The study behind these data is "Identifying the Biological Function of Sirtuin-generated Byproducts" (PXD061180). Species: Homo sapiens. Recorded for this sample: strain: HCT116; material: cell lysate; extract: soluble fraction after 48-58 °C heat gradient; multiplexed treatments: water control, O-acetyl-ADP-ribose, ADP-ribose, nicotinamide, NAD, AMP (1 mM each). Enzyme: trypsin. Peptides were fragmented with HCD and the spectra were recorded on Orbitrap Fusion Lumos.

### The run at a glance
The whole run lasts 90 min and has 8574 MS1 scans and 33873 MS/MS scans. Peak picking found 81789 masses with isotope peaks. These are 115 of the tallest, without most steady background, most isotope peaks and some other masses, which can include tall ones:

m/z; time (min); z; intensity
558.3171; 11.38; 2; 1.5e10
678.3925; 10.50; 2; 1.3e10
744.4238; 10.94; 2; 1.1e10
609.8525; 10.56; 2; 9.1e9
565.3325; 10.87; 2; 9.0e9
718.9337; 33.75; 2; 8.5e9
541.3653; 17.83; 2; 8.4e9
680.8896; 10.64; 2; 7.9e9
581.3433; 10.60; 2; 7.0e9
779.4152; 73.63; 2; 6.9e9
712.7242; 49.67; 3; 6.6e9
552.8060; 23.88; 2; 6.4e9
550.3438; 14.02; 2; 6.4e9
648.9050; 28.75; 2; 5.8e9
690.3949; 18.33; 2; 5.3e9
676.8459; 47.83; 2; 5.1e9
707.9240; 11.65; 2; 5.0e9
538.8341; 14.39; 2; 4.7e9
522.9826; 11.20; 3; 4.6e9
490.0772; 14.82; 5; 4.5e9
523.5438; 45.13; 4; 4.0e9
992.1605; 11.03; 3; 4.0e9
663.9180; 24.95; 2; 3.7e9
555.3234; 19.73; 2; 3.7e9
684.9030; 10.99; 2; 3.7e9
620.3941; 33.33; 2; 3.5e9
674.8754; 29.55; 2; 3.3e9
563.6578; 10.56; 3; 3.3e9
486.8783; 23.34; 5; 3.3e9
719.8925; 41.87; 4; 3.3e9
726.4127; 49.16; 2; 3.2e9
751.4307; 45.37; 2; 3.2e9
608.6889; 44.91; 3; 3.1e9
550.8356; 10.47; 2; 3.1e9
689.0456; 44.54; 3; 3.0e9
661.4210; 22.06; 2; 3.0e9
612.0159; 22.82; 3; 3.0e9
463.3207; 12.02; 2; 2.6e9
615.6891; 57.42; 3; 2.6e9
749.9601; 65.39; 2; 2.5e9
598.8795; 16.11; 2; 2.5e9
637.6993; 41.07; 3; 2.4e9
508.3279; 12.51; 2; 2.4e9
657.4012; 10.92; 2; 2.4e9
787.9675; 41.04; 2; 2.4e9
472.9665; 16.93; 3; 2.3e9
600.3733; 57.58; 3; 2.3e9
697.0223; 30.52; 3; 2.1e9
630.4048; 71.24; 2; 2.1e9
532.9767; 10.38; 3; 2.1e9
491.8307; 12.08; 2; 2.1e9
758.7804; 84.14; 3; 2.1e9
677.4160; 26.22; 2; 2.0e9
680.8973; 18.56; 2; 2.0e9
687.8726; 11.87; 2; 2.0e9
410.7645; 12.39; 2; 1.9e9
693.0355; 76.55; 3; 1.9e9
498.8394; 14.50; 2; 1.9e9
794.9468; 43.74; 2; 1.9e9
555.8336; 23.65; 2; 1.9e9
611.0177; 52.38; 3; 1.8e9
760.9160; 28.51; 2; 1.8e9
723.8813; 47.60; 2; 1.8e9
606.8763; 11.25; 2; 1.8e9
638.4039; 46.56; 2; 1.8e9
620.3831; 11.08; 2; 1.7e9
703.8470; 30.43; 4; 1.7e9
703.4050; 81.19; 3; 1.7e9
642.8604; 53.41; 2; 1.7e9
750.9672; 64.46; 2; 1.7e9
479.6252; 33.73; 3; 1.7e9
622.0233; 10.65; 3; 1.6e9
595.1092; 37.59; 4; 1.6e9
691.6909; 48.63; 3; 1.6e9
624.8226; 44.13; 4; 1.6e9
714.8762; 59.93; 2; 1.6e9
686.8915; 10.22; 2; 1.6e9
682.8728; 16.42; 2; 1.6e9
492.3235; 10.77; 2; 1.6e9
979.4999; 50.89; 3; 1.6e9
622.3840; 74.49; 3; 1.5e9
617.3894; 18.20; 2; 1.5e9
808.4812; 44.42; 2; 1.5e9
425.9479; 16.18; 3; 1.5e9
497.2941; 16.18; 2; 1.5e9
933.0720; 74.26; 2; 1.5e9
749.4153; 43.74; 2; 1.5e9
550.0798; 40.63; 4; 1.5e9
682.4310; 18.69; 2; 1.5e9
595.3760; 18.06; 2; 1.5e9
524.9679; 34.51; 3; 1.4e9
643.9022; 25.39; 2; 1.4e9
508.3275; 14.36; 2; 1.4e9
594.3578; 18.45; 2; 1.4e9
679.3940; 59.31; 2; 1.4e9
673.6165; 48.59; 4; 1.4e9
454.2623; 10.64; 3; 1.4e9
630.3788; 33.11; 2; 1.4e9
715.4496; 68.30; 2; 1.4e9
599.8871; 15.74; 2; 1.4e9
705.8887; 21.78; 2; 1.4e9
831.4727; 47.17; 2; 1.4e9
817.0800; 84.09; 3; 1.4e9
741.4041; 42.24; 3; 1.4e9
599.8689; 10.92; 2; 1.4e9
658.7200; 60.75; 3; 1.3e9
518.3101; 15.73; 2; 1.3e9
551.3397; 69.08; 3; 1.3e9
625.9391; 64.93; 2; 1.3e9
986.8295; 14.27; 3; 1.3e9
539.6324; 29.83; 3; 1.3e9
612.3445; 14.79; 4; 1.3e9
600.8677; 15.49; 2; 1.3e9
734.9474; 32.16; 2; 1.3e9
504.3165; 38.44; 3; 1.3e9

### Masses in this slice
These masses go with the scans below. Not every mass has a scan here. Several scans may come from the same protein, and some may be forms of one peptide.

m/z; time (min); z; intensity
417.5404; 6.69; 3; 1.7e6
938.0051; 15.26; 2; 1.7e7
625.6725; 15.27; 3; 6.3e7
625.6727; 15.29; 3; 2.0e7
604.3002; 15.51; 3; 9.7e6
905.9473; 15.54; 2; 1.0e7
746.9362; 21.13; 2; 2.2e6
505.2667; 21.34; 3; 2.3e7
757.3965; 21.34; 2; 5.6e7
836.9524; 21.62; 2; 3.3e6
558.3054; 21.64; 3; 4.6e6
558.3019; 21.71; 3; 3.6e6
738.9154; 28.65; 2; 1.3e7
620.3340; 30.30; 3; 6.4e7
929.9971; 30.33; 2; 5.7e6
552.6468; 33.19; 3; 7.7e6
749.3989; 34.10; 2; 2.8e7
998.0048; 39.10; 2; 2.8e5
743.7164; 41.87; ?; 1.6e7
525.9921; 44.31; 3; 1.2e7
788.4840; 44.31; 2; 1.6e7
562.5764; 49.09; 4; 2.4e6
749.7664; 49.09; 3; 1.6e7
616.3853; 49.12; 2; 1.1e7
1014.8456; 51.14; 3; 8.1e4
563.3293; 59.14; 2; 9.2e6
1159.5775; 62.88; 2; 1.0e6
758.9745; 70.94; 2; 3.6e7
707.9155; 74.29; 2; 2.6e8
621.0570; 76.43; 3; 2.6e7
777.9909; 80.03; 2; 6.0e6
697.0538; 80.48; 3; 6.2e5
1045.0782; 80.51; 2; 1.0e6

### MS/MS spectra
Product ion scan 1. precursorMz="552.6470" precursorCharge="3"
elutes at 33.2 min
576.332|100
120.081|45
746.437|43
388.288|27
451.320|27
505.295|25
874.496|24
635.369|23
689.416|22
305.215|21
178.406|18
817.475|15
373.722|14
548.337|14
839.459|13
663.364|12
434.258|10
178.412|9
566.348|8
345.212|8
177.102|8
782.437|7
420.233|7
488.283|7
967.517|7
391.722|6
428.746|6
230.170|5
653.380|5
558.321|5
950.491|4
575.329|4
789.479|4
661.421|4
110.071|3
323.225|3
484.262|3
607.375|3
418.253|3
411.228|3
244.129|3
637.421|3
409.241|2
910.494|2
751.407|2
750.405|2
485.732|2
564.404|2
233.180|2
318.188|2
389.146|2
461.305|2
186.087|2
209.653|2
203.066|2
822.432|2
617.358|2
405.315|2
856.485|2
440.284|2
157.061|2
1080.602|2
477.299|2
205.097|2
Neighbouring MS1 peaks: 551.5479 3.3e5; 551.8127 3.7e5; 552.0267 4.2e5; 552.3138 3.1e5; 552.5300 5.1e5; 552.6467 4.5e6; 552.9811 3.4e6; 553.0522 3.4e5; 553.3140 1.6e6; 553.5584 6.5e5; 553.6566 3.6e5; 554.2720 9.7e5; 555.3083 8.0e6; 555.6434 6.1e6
Assignment: (tmtpro)-EAALGAGFSD(-h2o)K(tmtpro) (0.50); alternatively (tmtpro)-EAALGAGFS(-h2o)DK(tmtpro) (0.40)
From: Trifunctional enzyme subunit beta, mitochondrial (HADHB, P55084)
Assignments, taking the likeliest candidate: y1+ 451.320; y2+ 548.337; y3+ 635.369; y3++ 318.188; y4+ 782.437; y4++ 391.722; y5+ 839.459; y5++ 420.233; y6+ 910.494; y7+ 967.517; y7++ 484.262; y8+ 1080.602; b1+ 434.258; b2+ 505.295; b3+ 576.332; b4+ 689.416; b5+ 746.437; b6+ 817.475; b7+ 874.496; y3-H2O+ 617.358; y5-NH3+ 822.432; y5-H2O++ 411.228; y7-NH3+ 950.491; b3-H2O+ 558.321; b7-H2O+ 856.485; a2+ 477.299; a4+ 661.421; a6+ 789.479; internal GF-CO 177.102; internal GAG 186.087; internal GF 205.097; internal GFSD(-h2o) 389.146; F immonium 120.081; cleaved tag 305.215

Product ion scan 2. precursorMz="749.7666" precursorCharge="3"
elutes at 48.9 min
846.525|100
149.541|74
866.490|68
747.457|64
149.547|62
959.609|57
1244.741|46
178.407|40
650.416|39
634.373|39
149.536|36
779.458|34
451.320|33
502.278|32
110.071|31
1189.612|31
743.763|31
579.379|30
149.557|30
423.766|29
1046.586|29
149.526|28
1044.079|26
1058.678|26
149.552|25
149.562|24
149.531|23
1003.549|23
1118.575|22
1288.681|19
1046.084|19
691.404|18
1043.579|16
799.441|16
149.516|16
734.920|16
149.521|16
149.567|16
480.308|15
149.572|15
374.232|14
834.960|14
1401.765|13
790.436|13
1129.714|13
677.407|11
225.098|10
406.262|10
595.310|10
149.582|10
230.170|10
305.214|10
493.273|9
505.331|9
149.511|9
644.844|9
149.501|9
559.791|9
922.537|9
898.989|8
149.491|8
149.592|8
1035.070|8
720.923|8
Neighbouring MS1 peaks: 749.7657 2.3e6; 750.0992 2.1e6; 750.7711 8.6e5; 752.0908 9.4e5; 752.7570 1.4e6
Assignment: (tmtpro)-TVELVIVADHSEAQK(tmtpro) (0.99)
From: Disintegrin and metalloproteinase domain-containing protein 15 (ADAM15, Q13444)
Assignments: y1+ 451.320; y2+ 579.379; y3+ 650.416; y4+ 779.458; y5+ 866.490; y6+ 1003.549; y6++ 502.278; y7+ 1118.575; y7++ 559.791; y8+ 1189.612; y8++ 595.310; y9+ 1288.681; y9++ 644.844; y10+ 1401.765; b1+ 406.262; b2+ 505.331; b3+ 634.373; b4+ 747.457; b5+ 846.525; b6+ 959.609; b7+ 1058.678; b8+ 1129.714; b9+ 1244.741; b10++ 691.404; b11++ 734.920; b12++ 799.441; b13++ 834.960; b14++ 898.989; y6-H2O++ 493.273; b12-H2O++ 790.436; prec-H2O+++ 743.763; internal HS 225.098; H immonium 110.071; cleaved tag 305.214

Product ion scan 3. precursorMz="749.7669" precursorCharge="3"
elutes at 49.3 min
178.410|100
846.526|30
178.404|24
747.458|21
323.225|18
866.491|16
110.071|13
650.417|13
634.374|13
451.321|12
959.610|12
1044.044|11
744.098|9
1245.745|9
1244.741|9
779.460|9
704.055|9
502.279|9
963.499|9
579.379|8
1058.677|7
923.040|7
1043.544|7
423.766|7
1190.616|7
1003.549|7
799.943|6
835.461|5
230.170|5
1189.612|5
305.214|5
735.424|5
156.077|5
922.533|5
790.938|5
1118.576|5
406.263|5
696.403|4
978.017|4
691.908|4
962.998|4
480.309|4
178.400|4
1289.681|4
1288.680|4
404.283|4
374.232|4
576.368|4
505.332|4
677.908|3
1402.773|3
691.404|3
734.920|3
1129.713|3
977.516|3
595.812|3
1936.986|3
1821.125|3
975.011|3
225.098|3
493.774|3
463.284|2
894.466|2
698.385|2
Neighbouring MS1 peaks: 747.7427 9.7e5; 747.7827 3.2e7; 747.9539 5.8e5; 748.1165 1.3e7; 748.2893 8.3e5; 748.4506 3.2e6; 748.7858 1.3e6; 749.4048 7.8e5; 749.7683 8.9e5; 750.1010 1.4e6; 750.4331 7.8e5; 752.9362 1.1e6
The same precursor as scan 2 and at about the same time. Recurring here: scan 2's y3+, y4+, y5+, y6+, y6++, y7+, y8+ and y9+.
Assignment: (tmtpro)-TVELVIVADHSEAQK(tmtpro) (0.99)
From: Disintegrin and metalloproteinase domain-containing protein 15 (ADAM15, Q13444)
Assignments: y1+ 451.321; y2+ 579.379; y3+ 650.417; y4+ 779.460; y5+ 866.491; y6+ 1003.549; y6++ 502.279; y7+ 1118.576; y8+ 1189.612; y9+ 1288.680; b1+ 406.263; b2+ 505.332; b3+ 634.374; b4+ 747.458; b5+ 846.526; b6+ 959.610; b7+ 1058.677; b8+ 1129.713; b9+ 1244.741; b10++ 691.404; b11++ 734.920; prec-NH3+++ 744.098; internal HS 225.098; H immonium 110.071; cleaved tag 305.214; b10++ isotope 691.908; b11++ isotope 735.424; y8+ isotope 1190.616; b9+ isotope 1245.745; y9+ isotope 1289.681

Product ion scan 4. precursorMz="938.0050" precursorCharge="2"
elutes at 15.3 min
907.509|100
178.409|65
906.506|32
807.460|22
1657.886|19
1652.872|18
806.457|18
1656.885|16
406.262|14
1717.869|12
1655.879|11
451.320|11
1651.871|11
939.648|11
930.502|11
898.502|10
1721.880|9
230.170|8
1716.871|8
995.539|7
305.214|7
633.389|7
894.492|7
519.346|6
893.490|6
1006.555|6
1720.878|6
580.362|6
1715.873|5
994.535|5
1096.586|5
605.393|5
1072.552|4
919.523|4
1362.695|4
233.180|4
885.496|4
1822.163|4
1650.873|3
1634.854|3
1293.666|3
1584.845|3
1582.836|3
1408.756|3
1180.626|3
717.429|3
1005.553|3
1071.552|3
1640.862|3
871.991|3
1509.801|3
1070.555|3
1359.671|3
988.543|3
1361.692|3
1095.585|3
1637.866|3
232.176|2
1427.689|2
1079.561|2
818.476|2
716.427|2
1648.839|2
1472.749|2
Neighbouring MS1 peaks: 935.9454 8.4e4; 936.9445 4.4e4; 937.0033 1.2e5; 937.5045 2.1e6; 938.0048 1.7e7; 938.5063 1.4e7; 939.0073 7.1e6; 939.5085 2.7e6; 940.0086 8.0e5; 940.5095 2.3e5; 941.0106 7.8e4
Assignment: (tmtpro)-TLNM(ox)TTSPEEK(tmtpro) (0.90)
From: GMP synthase [glutamine-hydrolyzing] (GMPS, P49915)
Assignments: y1+ 451.320; y2+ 580.362; y4+ 806.457; y5+ 893.490; y6+ 994.535; y7+ 1095.585; b1+ 406.262; b2+ 519.346; b3+ 633.389; b4-CH4SO+ 716.427; b7-CH4SO+ 1005.553; a3+ 605.393; cleaved tag 305.214; y5+ isotope 894.492

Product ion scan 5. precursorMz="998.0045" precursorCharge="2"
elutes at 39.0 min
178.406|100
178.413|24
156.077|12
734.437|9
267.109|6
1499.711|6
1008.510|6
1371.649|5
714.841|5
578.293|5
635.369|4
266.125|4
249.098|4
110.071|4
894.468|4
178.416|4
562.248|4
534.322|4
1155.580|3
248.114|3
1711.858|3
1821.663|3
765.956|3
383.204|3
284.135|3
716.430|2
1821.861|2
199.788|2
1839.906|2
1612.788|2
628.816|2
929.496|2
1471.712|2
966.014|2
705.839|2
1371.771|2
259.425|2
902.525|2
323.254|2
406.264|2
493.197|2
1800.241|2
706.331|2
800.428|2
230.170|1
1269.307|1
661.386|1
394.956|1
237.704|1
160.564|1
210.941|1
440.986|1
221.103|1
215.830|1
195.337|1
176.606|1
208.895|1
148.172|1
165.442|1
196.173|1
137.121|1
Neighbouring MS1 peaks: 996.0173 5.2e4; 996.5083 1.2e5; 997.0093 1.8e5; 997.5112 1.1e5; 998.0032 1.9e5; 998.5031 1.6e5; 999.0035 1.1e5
Assignment: (tmtpro)-TQTVC(cam)NFTDGALVQH (0.99)
From: Fatty acid-binding protein 5 (FABP5, Q01469) (or a close relative)
Assignments: y1+ 156.077; y2+ 284.135; y3+ 383.204; b1+ 406.264; b2+ 534.322; b3+ 635.369; b4+ 734.437; b5+ 894.468; b6+ 1008.510; b7+ 1155.580; b9+ 1371.649; b11+ 1499.711; b12+ 1612.788; b13+ 1711.858; b14+ 1839.906; y2-H2O+ 266.125; y2-NH3+ 267.109; b4-H2O+ 716.430; a11+ 1471.712; H immonium 110.071

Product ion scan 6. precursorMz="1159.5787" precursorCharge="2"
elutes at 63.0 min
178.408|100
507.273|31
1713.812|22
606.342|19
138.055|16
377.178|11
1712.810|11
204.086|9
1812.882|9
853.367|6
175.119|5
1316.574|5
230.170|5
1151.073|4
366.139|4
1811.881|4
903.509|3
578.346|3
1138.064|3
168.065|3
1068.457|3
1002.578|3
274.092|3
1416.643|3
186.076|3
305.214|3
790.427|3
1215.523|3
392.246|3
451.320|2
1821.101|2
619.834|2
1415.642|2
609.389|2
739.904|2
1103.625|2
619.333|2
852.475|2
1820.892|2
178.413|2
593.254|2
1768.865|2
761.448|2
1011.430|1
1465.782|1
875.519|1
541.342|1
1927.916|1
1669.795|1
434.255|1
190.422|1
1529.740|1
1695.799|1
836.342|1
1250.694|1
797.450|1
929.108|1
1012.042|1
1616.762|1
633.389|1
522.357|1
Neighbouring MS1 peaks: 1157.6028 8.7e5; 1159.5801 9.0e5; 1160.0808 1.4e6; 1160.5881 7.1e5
Assignment: (tmtpro)-SDVPSLVTFGGTPYTDSDR (0.99)
From: Kelch-like protein 26 (KLHL26, Q53HC5)
Assignments: y1+ 175.119; y3+ 377.178; y5+ 593.254; y7+ 853.367; y9+ 1011.430; y10+ 1068.457; y11+ 1215.523; y12+ 1316.574; y13+ 1415.642; y16+ 1712.810; y17+ 1811.881; b1+ 392.246; b2+ 507.273; b3+ 606.342; b5+ 790.427; b6+ 903.509; b7+ 1002.578; b8+ 1103.625; b9+ 1250.694; b12+ 1465.782; y7-NH3+ 836.342; y16-NH3+ 1695.799; a3+ 578.346; a6+ 875.519; prec-NH3++ 1151.073; cleaved tag 305.214; y13+ isotope 1416.643; y16+ isotope 1713.812

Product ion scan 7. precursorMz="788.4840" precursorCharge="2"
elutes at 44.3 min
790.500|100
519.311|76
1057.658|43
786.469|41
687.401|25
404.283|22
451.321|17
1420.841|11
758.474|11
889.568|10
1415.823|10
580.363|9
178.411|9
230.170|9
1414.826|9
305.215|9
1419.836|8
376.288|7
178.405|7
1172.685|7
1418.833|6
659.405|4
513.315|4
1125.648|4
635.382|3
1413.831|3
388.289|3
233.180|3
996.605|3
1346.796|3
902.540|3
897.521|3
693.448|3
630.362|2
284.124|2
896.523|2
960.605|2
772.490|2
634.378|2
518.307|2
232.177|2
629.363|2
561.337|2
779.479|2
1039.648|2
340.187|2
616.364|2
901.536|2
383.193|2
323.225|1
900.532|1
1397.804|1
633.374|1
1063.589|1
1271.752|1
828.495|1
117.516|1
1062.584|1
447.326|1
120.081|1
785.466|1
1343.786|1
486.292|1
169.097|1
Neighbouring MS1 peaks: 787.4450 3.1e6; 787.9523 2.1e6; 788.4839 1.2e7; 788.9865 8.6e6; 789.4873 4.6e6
Assignment: (tmtpro)-VDPAVPLEK(tmtpro) (0.99)
From: SH2 domain-containing adapter protein B (SHB, Q15464)
Assignments: y1+ 451.321; y2+ 580.363; y3+ 693.448; y4+ 790.500; y5+ 889.568; y6+ 960.605; y7+ 1057.658; y8+ 1172.685; b1+ 404.283; b2+ 519.311; b3+ 616.364; b4+ 687.401; b5+ 786.469; b7+ 996.605; b8+ 1125.648; y4-H2O+ 772.490; y7-H2O+ 1039.648; a1+ 376.288; a4+ 659.405; a5+ 758.474; prec-H2O++ 779.479; internal PA 169.097; internal DPA 284.124; internal PLE 340.187; internal DPAV 383.193; cleaved tag 305.215

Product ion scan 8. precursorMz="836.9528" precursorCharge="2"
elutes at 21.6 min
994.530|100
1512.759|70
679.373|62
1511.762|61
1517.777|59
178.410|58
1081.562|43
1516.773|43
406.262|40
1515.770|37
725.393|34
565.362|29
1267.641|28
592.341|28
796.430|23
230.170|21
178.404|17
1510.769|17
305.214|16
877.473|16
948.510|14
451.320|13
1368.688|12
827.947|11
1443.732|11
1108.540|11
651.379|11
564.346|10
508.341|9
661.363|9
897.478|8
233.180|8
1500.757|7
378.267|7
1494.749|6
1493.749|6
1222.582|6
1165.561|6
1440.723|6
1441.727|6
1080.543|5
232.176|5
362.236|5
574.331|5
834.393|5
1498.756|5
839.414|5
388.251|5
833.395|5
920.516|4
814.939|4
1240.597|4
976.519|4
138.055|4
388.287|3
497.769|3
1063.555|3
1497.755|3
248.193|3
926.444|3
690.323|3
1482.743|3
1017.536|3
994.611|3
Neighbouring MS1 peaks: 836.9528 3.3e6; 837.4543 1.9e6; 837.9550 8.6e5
Assignment: (tmtpro)-TWSPTAC(cam)GGK(tmtpro) (0.99)
From: SH2 domain-containing adapter protein B (SHB, Q15464)
Assignments: y1+ 451.320; y2+ 508.341; y3+ 565.362; y4+ 725.393; y5+ 796.430; y6+ 897.478; y7+ 994.530; y7++ 497.769; y8+ 1081.562; y9+ 1267.641; b1+ 406.262; b2+ 592.341; b3+ 679.373; b5+ 877.473; b6+ 948.510; b7+ 1108.540; b8+ 1165.561; b9+ 1222.582; y7-H2O+ 976.519; y8-H2O+ 1063.555; b2-H2O+ 574.331; b3-H2O+ 661.363; a1+ 378.267; a2+ 564.346; a3+ 651.379; a6+ 920.516; a7+ 1080.543; prec-H2O++ 827.947; cleaved tag 305.214

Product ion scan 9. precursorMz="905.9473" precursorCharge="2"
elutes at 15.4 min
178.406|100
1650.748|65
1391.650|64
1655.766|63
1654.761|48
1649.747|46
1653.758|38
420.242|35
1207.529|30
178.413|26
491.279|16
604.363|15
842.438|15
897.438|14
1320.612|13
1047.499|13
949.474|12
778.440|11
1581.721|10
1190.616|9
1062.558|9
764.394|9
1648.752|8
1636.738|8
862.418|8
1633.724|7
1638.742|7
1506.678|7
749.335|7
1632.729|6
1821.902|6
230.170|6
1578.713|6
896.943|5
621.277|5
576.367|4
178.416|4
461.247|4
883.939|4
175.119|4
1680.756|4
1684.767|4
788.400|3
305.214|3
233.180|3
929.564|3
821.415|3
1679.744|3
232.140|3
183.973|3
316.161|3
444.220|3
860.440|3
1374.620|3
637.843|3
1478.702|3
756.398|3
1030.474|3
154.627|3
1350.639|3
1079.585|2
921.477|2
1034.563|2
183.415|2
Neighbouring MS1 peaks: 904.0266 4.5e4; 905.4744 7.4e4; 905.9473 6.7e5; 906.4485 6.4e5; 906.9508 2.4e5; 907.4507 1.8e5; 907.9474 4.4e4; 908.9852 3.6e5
Assignment: (tmtpro)-DAIC(cam)GQLQC(cam)QTGR (0.99)
From: Disintegrin and metalloproteinase domain-containing protein 15 (ADAM15, Q13444)
Assignments: y1+ 175.119; y2+ 232.140; y4+ 461.247; y5+ 621.277; y6+ 749.335; y7+ 862.418; y9+ 1047.499; y10+ 1207.529; y11+ 1320.612; y12+ 1391.650; b1+ 420.242; b2+ 491.279; b3+ 604.363; b4+ 764.394; b5+ 821.415; b6+ 949.474; b7+ 1062.558; b8+ 1190.616; b9+ 1350.639; b10+ 1478.702; y3-NH3+ 316.161; y4-NH3+ 444.220; y9-NH3+ 1030.474; y12-NH3+ 1374.620; a3+ 576.367; a6+ 921.477; a7+ 1034.563; prec-H2O++ 896.943; prec-NH3++ 897.438; cleaved tag 305.214

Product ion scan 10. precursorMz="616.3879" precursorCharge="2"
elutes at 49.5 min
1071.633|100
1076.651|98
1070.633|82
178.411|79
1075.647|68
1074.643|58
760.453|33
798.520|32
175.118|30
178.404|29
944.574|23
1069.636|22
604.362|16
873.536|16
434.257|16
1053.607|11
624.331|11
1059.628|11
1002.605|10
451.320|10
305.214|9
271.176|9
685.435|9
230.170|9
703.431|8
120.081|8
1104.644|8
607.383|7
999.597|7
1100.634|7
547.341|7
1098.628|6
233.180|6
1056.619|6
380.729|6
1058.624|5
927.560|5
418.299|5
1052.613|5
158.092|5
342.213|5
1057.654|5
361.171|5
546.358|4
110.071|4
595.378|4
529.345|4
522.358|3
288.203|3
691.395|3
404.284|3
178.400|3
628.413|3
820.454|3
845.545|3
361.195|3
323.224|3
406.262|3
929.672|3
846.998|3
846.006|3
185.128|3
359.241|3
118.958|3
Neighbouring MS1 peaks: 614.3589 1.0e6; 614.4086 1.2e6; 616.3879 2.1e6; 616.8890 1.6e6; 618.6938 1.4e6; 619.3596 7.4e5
Assignment: (tmtpro)-ELGVGIALR (0.99)
From: Fatty acid-binding protein 5 (FABP5, Q01469)
Assignments: y1+ 175.118; y2+ 288.203; y3+ 359.241; y5+ 529.345; y6+ 628.413; y7+ 685.435; y8+ 798.520; b1+ 434.257; b2+ 547.341; b3+ 604.362; b4+ 703.431; b5+ 760.453; b6+ 873.536; b7+ 944.574; b8+ 1057.654; y1-NH3+ 158.092; y2-NH3+ 271.176; y3-NH3+ 342.213; a1+ 406.262; a6+ 845.545; prec-H2O++ 607.383; cleaved tag 305.214

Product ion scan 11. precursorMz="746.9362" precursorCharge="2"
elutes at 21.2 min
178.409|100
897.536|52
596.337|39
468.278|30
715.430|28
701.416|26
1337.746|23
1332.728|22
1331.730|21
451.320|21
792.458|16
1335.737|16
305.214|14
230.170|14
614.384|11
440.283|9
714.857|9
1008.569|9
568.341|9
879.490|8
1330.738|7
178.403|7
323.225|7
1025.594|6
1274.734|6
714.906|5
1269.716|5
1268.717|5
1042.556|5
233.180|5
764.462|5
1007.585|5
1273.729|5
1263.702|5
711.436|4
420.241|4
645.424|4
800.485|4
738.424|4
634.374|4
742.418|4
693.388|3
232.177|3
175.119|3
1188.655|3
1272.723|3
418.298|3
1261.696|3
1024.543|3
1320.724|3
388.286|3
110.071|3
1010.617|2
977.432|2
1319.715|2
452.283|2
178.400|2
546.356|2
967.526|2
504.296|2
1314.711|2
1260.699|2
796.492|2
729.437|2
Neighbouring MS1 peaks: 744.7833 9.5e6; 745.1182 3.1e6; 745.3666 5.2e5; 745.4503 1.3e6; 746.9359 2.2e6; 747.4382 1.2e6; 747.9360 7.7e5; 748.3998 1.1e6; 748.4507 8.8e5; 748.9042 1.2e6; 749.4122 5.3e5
Assignment: (tmtpro)-YQPVSYK(tmtpro) (0.99)
From: Pancreatic alpha-amylase (AMY2A, P04746) (or a close relative)
Assignments: y1+ 451.320; y2+ 614.384; y3+ 701.416; y4+ 800.485; y5+ 897.536; y6+ 1025.594; b1+ 468.278; b2+ 596.337; b3+ 693.388; b4+ 792.458; b5+ 879.490; b6+ 1042.556; y6-H2O+ 1007.585; y6-NH3+ 1008.569; y6-H2O++ 504.296; b6-H2O+ 1024.543; a1+ 440.283; a2+ 568.341; a4+ 764.462; prec-NH3++ 738.424; cleaved tag 305.214

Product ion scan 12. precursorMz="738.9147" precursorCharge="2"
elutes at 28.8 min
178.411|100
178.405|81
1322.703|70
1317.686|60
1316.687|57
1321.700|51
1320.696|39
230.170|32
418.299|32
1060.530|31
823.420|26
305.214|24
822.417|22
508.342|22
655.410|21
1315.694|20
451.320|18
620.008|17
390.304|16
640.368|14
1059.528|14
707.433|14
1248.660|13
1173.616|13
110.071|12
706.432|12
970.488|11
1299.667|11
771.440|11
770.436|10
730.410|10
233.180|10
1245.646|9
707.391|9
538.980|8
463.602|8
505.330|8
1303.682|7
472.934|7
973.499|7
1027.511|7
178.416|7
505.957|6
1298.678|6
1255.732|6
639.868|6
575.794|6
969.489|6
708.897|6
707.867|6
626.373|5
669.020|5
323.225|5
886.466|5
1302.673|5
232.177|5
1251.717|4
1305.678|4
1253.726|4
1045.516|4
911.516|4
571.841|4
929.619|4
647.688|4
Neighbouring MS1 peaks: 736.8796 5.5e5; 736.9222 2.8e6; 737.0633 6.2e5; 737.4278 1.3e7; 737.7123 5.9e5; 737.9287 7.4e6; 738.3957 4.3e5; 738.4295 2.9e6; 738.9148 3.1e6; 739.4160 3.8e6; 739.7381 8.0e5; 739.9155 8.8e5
Assignment: (tmtpro)-ISSDDFGK(tmtpro) (0.99)
From: AP-4 complex subunit epsilon-1 (AP4E1, Q9UPM8)
Assignments: y1+ 451.320; y2+ 508.342; y3+ 655.410; y4+ 770.436; y7+ 1059.528; b1+ 418.299; b2+ 505.330; b4+ 707.391; b5+ 822.417; b6+ 969.489; a1+ 390.304; cleaved tag 305.214

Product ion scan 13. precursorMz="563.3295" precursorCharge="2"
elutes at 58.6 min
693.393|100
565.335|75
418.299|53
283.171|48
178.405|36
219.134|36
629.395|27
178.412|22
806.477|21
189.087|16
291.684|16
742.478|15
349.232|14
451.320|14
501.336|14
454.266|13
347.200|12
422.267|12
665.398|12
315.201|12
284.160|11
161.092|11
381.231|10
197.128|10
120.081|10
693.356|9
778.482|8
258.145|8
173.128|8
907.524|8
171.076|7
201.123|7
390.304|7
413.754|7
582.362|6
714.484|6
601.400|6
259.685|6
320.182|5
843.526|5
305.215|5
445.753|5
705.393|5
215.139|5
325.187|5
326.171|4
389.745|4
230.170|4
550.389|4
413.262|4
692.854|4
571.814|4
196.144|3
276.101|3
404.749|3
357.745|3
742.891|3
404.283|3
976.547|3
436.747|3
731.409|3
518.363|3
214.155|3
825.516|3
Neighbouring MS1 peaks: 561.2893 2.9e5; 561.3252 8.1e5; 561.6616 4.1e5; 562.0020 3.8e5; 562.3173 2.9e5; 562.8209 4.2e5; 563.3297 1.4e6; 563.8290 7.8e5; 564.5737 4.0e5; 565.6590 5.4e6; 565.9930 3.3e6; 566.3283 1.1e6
Assignment: (tmtpro)-LM(ox)QITSL (0.98)
From: GMP synthase [glutamine-hydrolyzing] (GMPS, P49915)
Assignments: y2+ 219.134; y3+ 320.182; b1+ 418.299; b2+ 565.335; b3+ 693.393; b4+ 806.477; b5+ 907.524; y2-H2O+ 201.123; b2-CH4SO+ 501.336; b3-CH4SO+ 629.395; b4-CH4SO+ 742.478; b5-CH4SO+ 843.526; b6-H2O+ 976.547; a1+ 390.304; a3+ 665.398; a4+ 778.482; internal TS-CO 161.092; internal TS-H2O 171.076; internal TS 189.087; internal IT-H2O 197.128; internal IT 215.139; internal M(ox)Q 276.101; cleaved tag 305.215

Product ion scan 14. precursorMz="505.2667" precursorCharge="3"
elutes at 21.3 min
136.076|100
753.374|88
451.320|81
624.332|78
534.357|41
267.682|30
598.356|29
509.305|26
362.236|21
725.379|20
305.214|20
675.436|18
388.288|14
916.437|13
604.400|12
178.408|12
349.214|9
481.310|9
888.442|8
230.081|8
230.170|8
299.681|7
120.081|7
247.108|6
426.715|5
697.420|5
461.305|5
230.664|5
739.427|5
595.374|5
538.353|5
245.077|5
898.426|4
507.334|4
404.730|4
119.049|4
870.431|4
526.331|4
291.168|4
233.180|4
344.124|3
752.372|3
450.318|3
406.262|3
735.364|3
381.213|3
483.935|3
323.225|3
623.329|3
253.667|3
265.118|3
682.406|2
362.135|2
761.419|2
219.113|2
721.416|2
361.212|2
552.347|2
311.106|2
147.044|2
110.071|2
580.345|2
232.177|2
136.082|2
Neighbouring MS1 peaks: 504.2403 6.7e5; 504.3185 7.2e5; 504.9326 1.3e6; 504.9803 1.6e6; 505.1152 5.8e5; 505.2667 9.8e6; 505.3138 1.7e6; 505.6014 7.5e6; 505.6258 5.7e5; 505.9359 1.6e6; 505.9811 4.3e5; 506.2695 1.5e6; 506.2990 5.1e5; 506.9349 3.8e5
Assignment: (tmtpro)-GFDEYM(ox)K(tmtpro) (0.99)
From: Fatty acid-binding protein 5 (FABP5, Q01469)
Assignments: y1+ 451.320; y2+ 598.356; y2++ 299.681; y3+ 761.419; y3++ 381.213; b1+ 362.236; b2+ 509.305; b3+ 624.332; b4+ 753.374; b5+ 916.437; y2-CH4SO+ 534.357; y2-H2O+ 580.345; y2-CH4SO++ 267.682; y2-NH3++ 291.168; y3-CH4SO+ 697.420; y3-CH4SO++ 349.214; b4-H2O+ 735.364; b5-H2O+ 898.426; a2+ 481.310; a4+ 725.379; a5+ 888.442; prec-CH4SO+++ 483.935; internal DE 245.077; internal YM(ox) 311.106; F immonium 120.081; Y immonium 136.076; cleaved tag 305.214

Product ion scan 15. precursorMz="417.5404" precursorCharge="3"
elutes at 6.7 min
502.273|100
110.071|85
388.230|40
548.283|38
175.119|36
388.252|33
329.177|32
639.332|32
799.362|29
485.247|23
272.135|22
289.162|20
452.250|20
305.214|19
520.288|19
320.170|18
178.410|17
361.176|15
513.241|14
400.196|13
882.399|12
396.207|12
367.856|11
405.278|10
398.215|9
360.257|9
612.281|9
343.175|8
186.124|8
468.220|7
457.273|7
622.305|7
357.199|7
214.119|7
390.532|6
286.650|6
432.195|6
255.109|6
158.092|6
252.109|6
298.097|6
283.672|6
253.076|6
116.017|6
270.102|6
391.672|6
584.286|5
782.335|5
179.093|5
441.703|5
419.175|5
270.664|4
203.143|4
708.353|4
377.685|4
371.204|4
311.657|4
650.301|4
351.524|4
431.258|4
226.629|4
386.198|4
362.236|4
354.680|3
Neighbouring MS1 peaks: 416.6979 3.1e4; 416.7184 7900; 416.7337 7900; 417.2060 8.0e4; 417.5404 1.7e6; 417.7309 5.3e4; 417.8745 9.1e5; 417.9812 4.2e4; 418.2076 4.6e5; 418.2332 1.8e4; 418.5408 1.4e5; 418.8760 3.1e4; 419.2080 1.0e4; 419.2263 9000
Assignment: (tmtpro)-M(ox)C(cam)HNVNR (0.99)
From: GMP synthase [glutamine-hydrolyzing] (GMPS, P49915)
Assignments: y1+ 175.119; y2+ 289.162; y3+ 388.230; y4+ 502.273; y5+ 639.332; y5++ 320.170; y6+ 799.362; b1+ 452.250; b2+ 612.281; b4++ 432.195; y1-NH3+ 158.092; y2-NH3+ 272.135; y3-NH3+ 371.204; y4-NH3+ 485.247; y5-NH3+ 622.305; y5-NH3++ 311.657; y6-NH3+ 782.335; y6-NH3++ 391.672; b2-CH4SO+ 548.283; a2+ 584.286; prec-CH4SO+++ 396.207; internal NV-CO 186.124; internal NV 214.119; internal HN 252.109; internal C(cam)H-CO 270.102; internal C(cam)H 298.097; H immonium 110.071; cleaved tag 305.214

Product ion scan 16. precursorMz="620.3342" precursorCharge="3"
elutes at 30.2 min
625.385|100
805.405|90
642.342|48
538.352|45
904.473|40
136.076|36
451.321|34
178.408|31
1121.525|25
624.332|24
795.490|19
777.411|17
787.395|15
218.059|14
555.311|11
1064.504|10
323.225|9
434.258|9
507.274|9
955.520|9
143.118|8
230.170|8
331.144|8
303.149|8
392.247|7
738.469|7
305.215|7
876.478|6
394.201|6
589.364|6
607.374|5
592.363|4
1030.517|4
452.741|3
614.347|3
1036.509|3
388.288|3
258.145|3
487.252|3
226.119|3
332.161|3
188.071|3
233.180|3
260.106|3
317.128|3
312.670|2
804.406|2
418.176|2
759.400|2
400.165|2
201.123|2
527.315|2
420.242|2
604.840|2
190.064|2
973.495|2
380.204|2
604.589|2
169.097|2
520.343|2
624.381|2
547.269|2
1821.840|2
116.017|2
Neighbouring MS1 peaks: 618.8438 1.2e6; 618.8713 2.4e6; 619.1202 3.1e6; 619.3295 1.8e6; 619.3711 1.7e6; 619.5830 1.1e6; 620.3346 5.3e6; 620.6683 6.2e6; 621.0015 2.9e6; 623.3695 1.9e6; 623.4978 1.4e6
Assignment: (tmtpro)-SYSYVC(cam)GISSK(tmtpro) (0.99)
From: GMP synthase [glutamine-hydrolyzing] (GMPS, P49915)
Assignments: y1+ 451.321; y2+ 538.352; y3+ 625.385; y4+ 738.469; y5+ 795.490; y6+ 955.520; b1+ 392.247; b2+ 555.311; b3+ 642.342; b4+ 805.405; b5+ 904.473; b6+ 1064.504; b7+ 1121.525; y2-H2O+ 520.343; y3-H2O+ 607.374; b3-H2O+ 624.332; b4-H2O+ 787.395; a2+ 527.315; a3+ 614.347; a4+ 777.411; a5+ 876.478; a6+ 1036.509; internal C(cam)G-CO 190.064; internal IS 201.123; internal C(cam)G 218.059; internal GIS 258.145; internal VC(cam) 260.106; internal VC(cam)G 317.128; internal C(cam)GI 331.144; internal C(cam)GIS 418.176; Y immonium 136.076; cleaved tag 305.215

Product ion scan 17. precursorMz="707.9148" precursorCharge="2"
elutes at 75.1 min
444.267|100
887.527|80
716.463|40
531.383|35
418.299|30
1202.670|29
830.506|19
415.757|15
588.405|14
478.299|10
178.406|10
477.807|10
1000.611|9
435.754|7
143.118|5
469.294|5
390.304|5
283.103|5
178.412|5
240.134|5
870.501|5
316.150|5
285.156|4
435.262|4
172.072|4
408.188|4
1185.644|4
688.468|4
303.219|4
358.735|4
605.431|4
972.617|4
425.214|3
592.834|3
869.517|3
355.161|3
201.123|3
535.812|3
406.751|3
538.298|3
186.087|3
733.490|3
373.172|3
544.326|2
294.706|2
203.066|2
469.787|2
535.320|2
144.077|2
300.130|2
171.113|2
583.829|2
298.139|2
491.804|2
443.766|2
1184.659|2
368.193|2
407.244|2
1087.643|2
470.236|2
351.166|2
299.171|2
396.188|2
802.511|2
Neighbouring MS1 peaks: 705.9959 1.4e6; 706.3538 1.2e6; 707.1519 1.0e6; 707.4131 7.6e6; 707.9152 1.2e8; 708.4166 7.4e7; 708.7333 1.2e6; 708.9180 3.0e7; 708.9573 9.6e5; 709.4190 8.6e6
Assignment: none found

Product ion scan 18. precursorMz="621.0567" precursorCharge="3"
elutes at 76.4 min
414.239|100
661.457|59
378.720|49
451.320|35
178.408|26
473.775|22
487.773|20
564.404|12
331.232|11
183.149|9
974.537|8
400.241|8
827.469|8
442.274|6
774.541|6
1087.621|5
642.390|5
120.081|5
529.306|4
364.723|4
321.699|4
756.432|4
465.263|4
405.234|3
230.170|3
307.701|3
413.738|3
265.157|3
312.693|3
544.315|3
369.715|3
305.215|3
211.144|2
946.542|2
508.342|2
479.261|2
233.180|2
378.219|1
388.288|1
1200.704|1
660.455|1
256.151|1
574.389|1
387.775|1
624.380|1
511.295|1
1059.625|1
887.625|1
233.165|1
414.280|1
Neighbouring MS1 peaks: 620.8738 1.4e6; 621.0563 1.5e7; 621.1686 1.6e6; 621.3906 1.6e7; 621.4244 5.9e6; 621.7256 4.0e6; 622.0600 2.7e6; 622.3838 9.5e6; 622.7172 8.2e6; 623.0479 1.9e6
Assignment: (tmtpro)-HSLNAFLLPIK(tmtpro) (0.99)
From: GMP synthase [glutamine-hydrolyzing] (GMPS, P49915)
Assignments: y1+ 451.320; y2+ 564.404; y3+ 661.457; y3++ 331.232; y4+ 774.541; y4++ 387.775; y5+ 887.625; b1+ 442.274; b2+ 529.306; b2++ 265.157; b3+ 642.390; b3++ 321.699; b4+ 756.432; b4++ 378.720; b5+ 827.469; b5++ 414.239; b6+ 974.537; b6++ 487.773; b7+ 1087.621; b7++ 544.315; b8+ 1200.704; b2-H2O+ 511.295; b2-H2O++ 256.151; b3-H2O+ 624.380; b3-H2O++ 312.693; b4-H2O++ 369.715; b5-H2O++ 405.234; b6-NH3++ 479.261; a1+ 414.280; a6+ 946.542; a7+ 1059.625; internal LP-CO 183.149; internal LP 211.144; F immonium 120.081; cleaved tag 305.215

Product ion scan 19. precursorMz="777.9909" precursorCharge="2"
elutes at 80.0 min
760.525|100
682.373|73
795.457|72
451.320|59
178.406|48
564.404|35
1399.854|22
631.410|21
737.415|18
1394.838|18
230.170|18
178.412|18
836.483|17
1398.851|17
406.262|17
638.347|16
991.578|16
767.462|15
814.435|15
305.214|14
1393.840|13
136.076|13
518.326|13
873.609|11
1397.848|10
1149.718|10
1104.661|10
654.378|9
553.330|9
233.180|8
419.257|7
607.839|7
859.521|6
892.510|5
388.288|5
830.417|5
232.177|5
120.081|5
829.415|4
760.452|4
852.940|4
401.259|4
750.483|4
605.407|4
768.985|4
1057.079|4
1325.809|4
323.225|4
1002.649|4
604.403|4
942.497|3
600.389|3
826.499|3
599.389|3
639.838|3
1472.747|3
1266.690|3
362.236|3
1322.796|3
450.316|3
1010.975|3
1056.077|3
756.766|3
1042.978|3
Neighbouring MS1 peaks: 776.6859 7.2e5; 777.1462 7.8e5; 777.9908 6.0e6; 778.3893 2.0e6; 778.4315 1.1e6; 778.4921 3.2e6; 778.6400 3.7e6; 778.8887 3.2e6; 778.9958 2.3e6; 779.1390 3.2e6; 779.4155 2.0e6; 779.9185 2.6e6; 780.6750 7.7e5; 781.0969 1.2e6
Assignment: (tmtpro)-TFEIPVIK(tmtpro) (0.99)
From: Antiviral innate immune response receptor RIG-I (RIGI, O95786)
Assignments: y1+ 451.320; y2+ 564.404; y4+ 760.525; y5+ 873.609; y6+ 1002.649; y7+ 1149.718; b1+ 406.262; b2+ 553.330; b3+ 682.373; b4+ 795.457; b5+ 892.510; b6+ 991.578; b7+ 1104.661; a3+ 654.378; a4+ 767.462; prec-H2O++ 768.985; F immonium 120.081; cleaved tag 305.214

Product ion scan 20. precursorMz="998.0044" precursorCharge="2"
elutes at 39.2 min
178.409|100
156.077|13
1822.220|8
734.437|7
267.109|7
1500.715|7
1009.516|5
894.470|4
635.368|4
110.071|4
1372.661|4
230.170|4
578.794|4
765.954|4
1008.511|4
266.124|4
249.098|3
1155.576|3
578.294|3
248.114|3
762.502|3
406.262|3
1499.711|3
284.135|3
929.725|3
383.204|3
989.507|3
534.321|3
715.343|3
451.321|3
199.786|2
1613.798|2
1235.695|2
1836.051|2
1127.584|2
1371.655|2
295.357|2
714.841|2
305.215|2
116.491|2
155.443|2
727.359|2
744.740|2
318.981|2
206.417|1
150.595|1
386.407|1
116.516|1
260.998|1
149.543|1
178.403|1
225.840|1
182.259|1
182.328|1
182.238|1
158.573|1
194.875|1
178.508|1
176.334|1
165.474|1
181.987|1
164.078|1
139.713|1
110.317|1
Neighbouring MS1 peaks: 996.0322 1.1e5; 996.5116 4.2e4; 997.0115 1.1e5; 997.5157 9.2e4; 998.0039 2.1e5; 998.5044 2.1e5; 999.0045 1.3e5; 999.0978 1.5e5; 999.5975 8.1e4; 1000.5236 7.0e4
The same precursor as scan 5 and at about the same time. Recurring here: that scan's b5+, b6+, b7+, b9+, b11+, y1+, y2+ and y3+.
Assignment: (tmtpro)-TQTVC(cam)NFTDGALVQH (0.99)
From: Fatty acid-binding protein 5 (FABP5, Q01469) (or a close relative)
Assignments: y1+ 156.077; y2+ 284.135; y3+ 383.204; b1+ 406.262; b2+ 534.321; b3+ 635.368; b4+ 734.437; b5+ 894.470; b6+ 1008.511; b7+ 1155.576; b9+ 1371.655; b11+ 1499.711; y2-H2O+ 266.124; y2-NH3+ 267.109; a7+ 1127.584; H immonium 110.071; cleaved tag 305.215

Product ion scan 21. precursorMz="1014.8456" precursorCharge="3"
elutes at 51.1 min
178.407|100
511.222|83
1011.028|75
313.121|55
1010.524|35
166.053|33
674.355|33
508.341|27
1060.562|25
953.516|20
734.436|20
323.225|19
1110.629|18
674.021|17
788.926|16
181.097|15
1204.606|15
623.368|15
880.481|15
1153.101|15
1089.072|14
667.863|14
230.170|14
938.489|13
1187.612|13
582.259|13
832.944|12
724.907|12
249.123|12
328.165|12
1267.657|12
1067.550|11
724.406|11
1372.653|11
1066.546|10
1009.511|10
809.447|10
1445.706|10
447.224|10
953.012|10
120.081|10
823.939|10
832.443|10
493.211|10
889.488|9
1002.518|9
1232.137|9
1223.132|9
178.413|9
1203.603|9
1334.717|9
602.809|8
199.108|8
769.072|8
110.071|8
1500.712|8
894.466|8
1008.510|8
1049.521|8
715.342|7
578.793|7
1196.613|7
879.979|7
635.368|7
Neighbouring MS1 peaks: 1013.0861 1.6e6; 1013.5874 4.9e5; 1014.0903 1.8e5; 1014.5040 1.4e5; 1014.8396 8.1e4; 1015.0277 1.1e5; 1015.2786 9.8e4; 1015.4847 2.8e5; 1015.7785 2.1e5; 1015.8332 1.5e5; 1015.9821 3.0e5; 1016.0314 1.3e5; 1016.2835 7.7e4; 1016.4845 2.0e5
Relative to scan 5, this peptide measures about 1047.52 Da heavier. Shared peaks include that scan's b3+, b4+, b5+ and b6+. Shifted by that mass: that scan's y1+ to 1203.603 (y7+ here).
Assignment: (tmtpro)-TQTVC(cam)NFTDGALVQHQEWDGK(tmtpro) (0.99)
From: Fatty acid-binding protein 5 (FABP5, Q01469) (or a close relative)
Assignments: y2+ 508.341; y3+ 623.368; y4+ 809.447; y5+ 938.489; y6+ 1066.546; y7+ 1203.603; b3+ 635.368; b4+ 734.436; b5+ 894.466; b6+ 1008.510; y6-NH3+ 1049.521; H immonium 110.071; F immonium 120.081; y6+ isotope 1067.550

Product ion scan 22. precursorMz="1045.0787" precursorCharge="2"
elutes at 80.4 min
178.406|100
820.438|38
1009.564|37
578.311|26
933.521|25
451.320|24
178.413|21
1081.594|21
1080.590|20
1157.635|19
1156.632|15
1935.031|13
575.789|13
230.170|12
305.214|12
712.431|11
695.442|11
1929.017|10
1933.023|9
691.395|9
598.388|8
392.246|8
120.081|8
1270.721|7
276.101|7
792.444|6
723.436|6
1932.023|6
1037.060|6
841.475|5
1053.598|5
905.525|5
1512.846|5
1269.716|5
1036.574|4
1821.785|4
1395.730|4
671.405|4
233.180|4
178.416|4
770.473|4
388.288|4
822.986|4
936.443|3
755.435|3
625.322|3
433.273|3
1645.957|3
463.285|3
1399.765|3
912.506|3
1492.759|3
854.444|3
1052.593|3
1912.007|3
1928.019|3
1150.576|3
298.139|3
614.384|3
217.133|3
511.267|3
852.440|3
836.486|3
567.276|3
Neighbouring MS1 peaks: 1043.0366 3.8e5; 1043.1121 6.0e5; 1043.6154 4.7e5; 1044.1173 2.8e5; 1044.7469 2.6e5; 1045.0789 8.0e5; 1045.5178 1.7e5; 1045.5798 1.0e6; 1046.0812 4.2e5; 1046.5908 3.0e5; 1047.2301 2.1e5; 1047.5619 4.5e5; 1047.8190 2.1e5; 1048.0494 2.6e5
Assignment: (tmtpro)-SADLEIFPAENFK(tmtpro) (0.99)
From: AP-4 complex subunit epsilon-1 (AP4E1, Q9UPM8)
Assignments: y1+ 451.320; y2+ 598.388; y3+ 712.431; y4+ 841.475; y5+ 912.506; y6+ 1009.564; y7+ 1156.632; y8+ 1269.716; b1+ 392.246; b2+ 463.285; b3+ 578.311; b4+ 691.395; b5+ 820.438; b6+ 933.521; b7+ 1080.590; a5+ 792.444; a6+ 905.525; a7+ 1052.593; internal PAE 298.139; F immonium 120.081; cleaved tag 305.214; b7+ isotope 1081.594; y7+ isotope 1157.635

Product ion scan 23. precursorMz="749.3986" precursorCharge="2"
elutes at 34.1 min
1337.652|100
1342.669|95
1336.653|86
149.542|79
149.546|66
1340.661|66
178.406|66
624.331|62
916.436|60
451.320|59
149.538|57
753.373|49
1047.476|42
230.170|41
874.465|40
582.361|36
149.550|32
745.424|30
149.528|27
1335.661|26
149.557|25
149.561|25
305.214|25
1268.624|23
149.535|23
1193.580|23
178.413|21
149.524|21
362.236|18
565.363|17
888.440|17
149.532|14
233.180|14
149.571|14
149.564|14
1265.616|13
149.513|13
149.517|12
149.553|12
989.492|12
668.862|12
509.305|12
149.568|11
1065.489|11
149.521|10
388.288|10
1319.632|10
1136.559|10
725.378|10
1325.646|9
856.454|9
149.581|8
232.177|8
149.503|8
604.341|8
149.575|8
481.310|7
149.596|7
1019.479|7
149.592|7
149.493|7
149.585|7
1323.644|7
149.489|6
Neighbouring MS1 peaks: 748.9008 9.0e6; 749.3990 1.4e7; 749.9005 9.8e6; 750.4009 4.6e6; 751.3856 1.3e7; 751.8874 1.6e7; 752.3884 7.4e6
Against scan 14, this peptide measures about 16.00 Da lighter. The peaks in common include that scan's b1+, b2+, b3+, b4+, b5+ and y1+. Shifted by that mass: scan 14's y2+ to 582.361, y3+ to 745.424.
Assignment: (tmtpro)-GFDEYMK(tmtpro) (0.99)
From: Fatty acid-binding protein 5 (FABP5, Q01469)
Assignments: y1+ 451.320; y2+ 582.361; y3+ 745.424; y4+ 874.465; y5+ 989.492; y6+ 1136.559; b1+ 362.236; b2+ 509.305; b3+ 624.331; b4+ 753.373; b5+ 916.436; b6+ 1047.476; y4-H2O+ 856.454; a2+ 481.310; a4+ 725.378; a5+ 888.440; a6+ 1019.479; cleaved tag 305.214

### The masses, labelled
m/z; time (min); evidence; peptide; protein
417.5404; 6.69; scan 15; (tmtpro)-M(ox)C(cam)HNVNR; GMPS
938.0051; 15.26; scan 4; (tmtpro)-TLNM(ox)TTSPEEK(tmtpro); GMPS
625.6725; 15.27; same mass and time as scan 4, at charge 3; (tmtpro)-TLNM(ox)TTSPEEK(tmtpro); GMPS
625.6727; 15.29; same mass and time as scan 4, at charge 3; (tmtpro)-TLNM(ox)TTSPEEK(tmtpro); GMPS
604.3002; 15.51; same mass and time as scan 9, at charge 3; (tmtpro)-DAIC(cam)GQLQC(cam)QTGR; ADAM15
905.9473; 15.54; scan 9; (tmtpro)-DAIC(cam)GQLQC(cam)QTGR; ADAM15
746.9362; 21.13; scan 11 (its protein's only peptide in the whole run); (tmtpro)-YQPVSYK(tmtpro); AMY2A (or a close relative) (rests on one peptide)
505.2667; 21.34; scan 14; (tmtpro)-GFDEYM(ox)K(tmtpro); FABP5
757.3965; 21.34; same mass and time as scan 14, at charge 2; (tmtpro)-GFDEYM(ox)K(tmtpro); FABP5
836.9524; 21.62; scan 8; (tmtpro)-TWSPTAC(cam)GGK(tmtpro); SHB
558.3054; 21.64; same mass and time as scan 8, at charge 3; (tmtpro)-TWSPTAC(cam)GGK(tmtpro); SHB
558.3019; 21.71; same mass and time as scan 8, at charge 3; (tmtpro)-TWSPTAC(cam)GGK(tmtpro); SHB
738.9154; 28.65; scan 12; (tmtpro)-ISSDDFGK(tmtpro); AP4E1
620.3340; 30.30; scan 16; (tmtpro)-SYSYVC(cam)GISSK(tmtpro); GMPS
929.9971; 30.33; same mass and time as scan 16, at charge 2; (tmtpro)-SYSYVC(cam)GISSK(tmtpro); GMPS
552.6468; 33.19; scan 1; (tmtpro)-EAALGAGFSD(-h2o)K(tmtpro) (site uncertain); HADHB
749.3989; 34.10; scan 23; (tmtpro)-GFDEYMK(tmtpro); FABP5
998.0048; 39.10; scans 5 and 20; (tmtpro)-TQTVC(cam)NFTDGALVQH; FABP5 (or a close relative)
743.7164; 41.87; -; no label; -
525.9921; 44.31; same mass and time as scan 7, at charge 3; (tmtpro)-VDPAVPLEK(tmtpro); SHB
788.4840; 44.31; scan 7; (tmtpro)-VDPAVPLEK(tmtpro); SHB
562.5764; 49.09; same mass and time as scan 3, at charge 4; (tmtpro)-TVELVIVADHSEAQK(tmtpro); ADAM15
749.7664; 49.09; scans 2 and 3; (tmtpro)-TVELVIVADHSEAQK(tmtpro); ADAM15
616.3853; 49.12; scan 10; (tmtpro)-ELGVGIALR; FABP5
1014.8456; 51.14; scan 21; (tmtpro)-TQTVC(cam)NFTDGALVQHQEWDGK(tmtpro); FABP5 (or a close relative)
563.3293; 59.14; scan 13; (tmtpro)-LM(ox)QITSL; GMPS
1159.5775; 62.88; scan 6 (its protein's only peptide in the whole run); (tmtpro)-SDVPSLVTFGGTPYTDSDR; KLHL26 (rests on one peptide)
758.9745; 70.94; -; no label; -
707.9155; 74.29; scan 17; no label; -
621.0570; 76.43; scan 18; (tmtpro)-HSLNAFLLPIK(tmtpro); GMPS
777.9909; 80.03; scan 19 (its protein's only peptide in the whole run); (tmtpro)-TFEIPVIK(tmtpro); RIGI (rests on one peptide)
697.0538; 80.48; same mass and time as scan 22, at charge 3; (tmtpro)-SADLEIFPAENFK(tmtpro); AP4E1
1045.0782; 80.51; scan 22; (tmtpro)-SADLEIFPAENFK(tmtpro); AP4E1

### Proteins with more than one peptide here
- Scans 2, 3 and 9: 2 peptides of Disintegrin and metalloproteinase domain-containing protein 15 (ADAM15, Q13444). These scans cover residues 214-228 and 575-587 of its 863 residues.
- Scans 4, 13, 15, 16 and 18: 5 peptides of GMP synthase [glutamine-hydrolyzing] (GMPS, P49915). These scans cover residues 326-336, 498-515, 525-535 and 553-559 of its 693 residues.
- Scans 5, 10, 14, 20, 21 and 23: 4 peptides of Fatty acid-binding protein 5 (FABP5, Q01469). These scans cover residues 18-33 and 83-103 of its 135 residues. 2 of the peptides could also come from a close relative.
- Scans 7 and 8: 2 peptides of SH2 domain-containing adapter protein B (SHB, Q15464). These scans cover residues 209-218 and 399-407 of its 509 residues.
- Scans 12 and 22: 2 peptides of AP-4 complex subunit epsilon-1 (AP4E1, Q9UPM8). These scans cover residues 956-968 and 1036-1043 of its 1137 residues.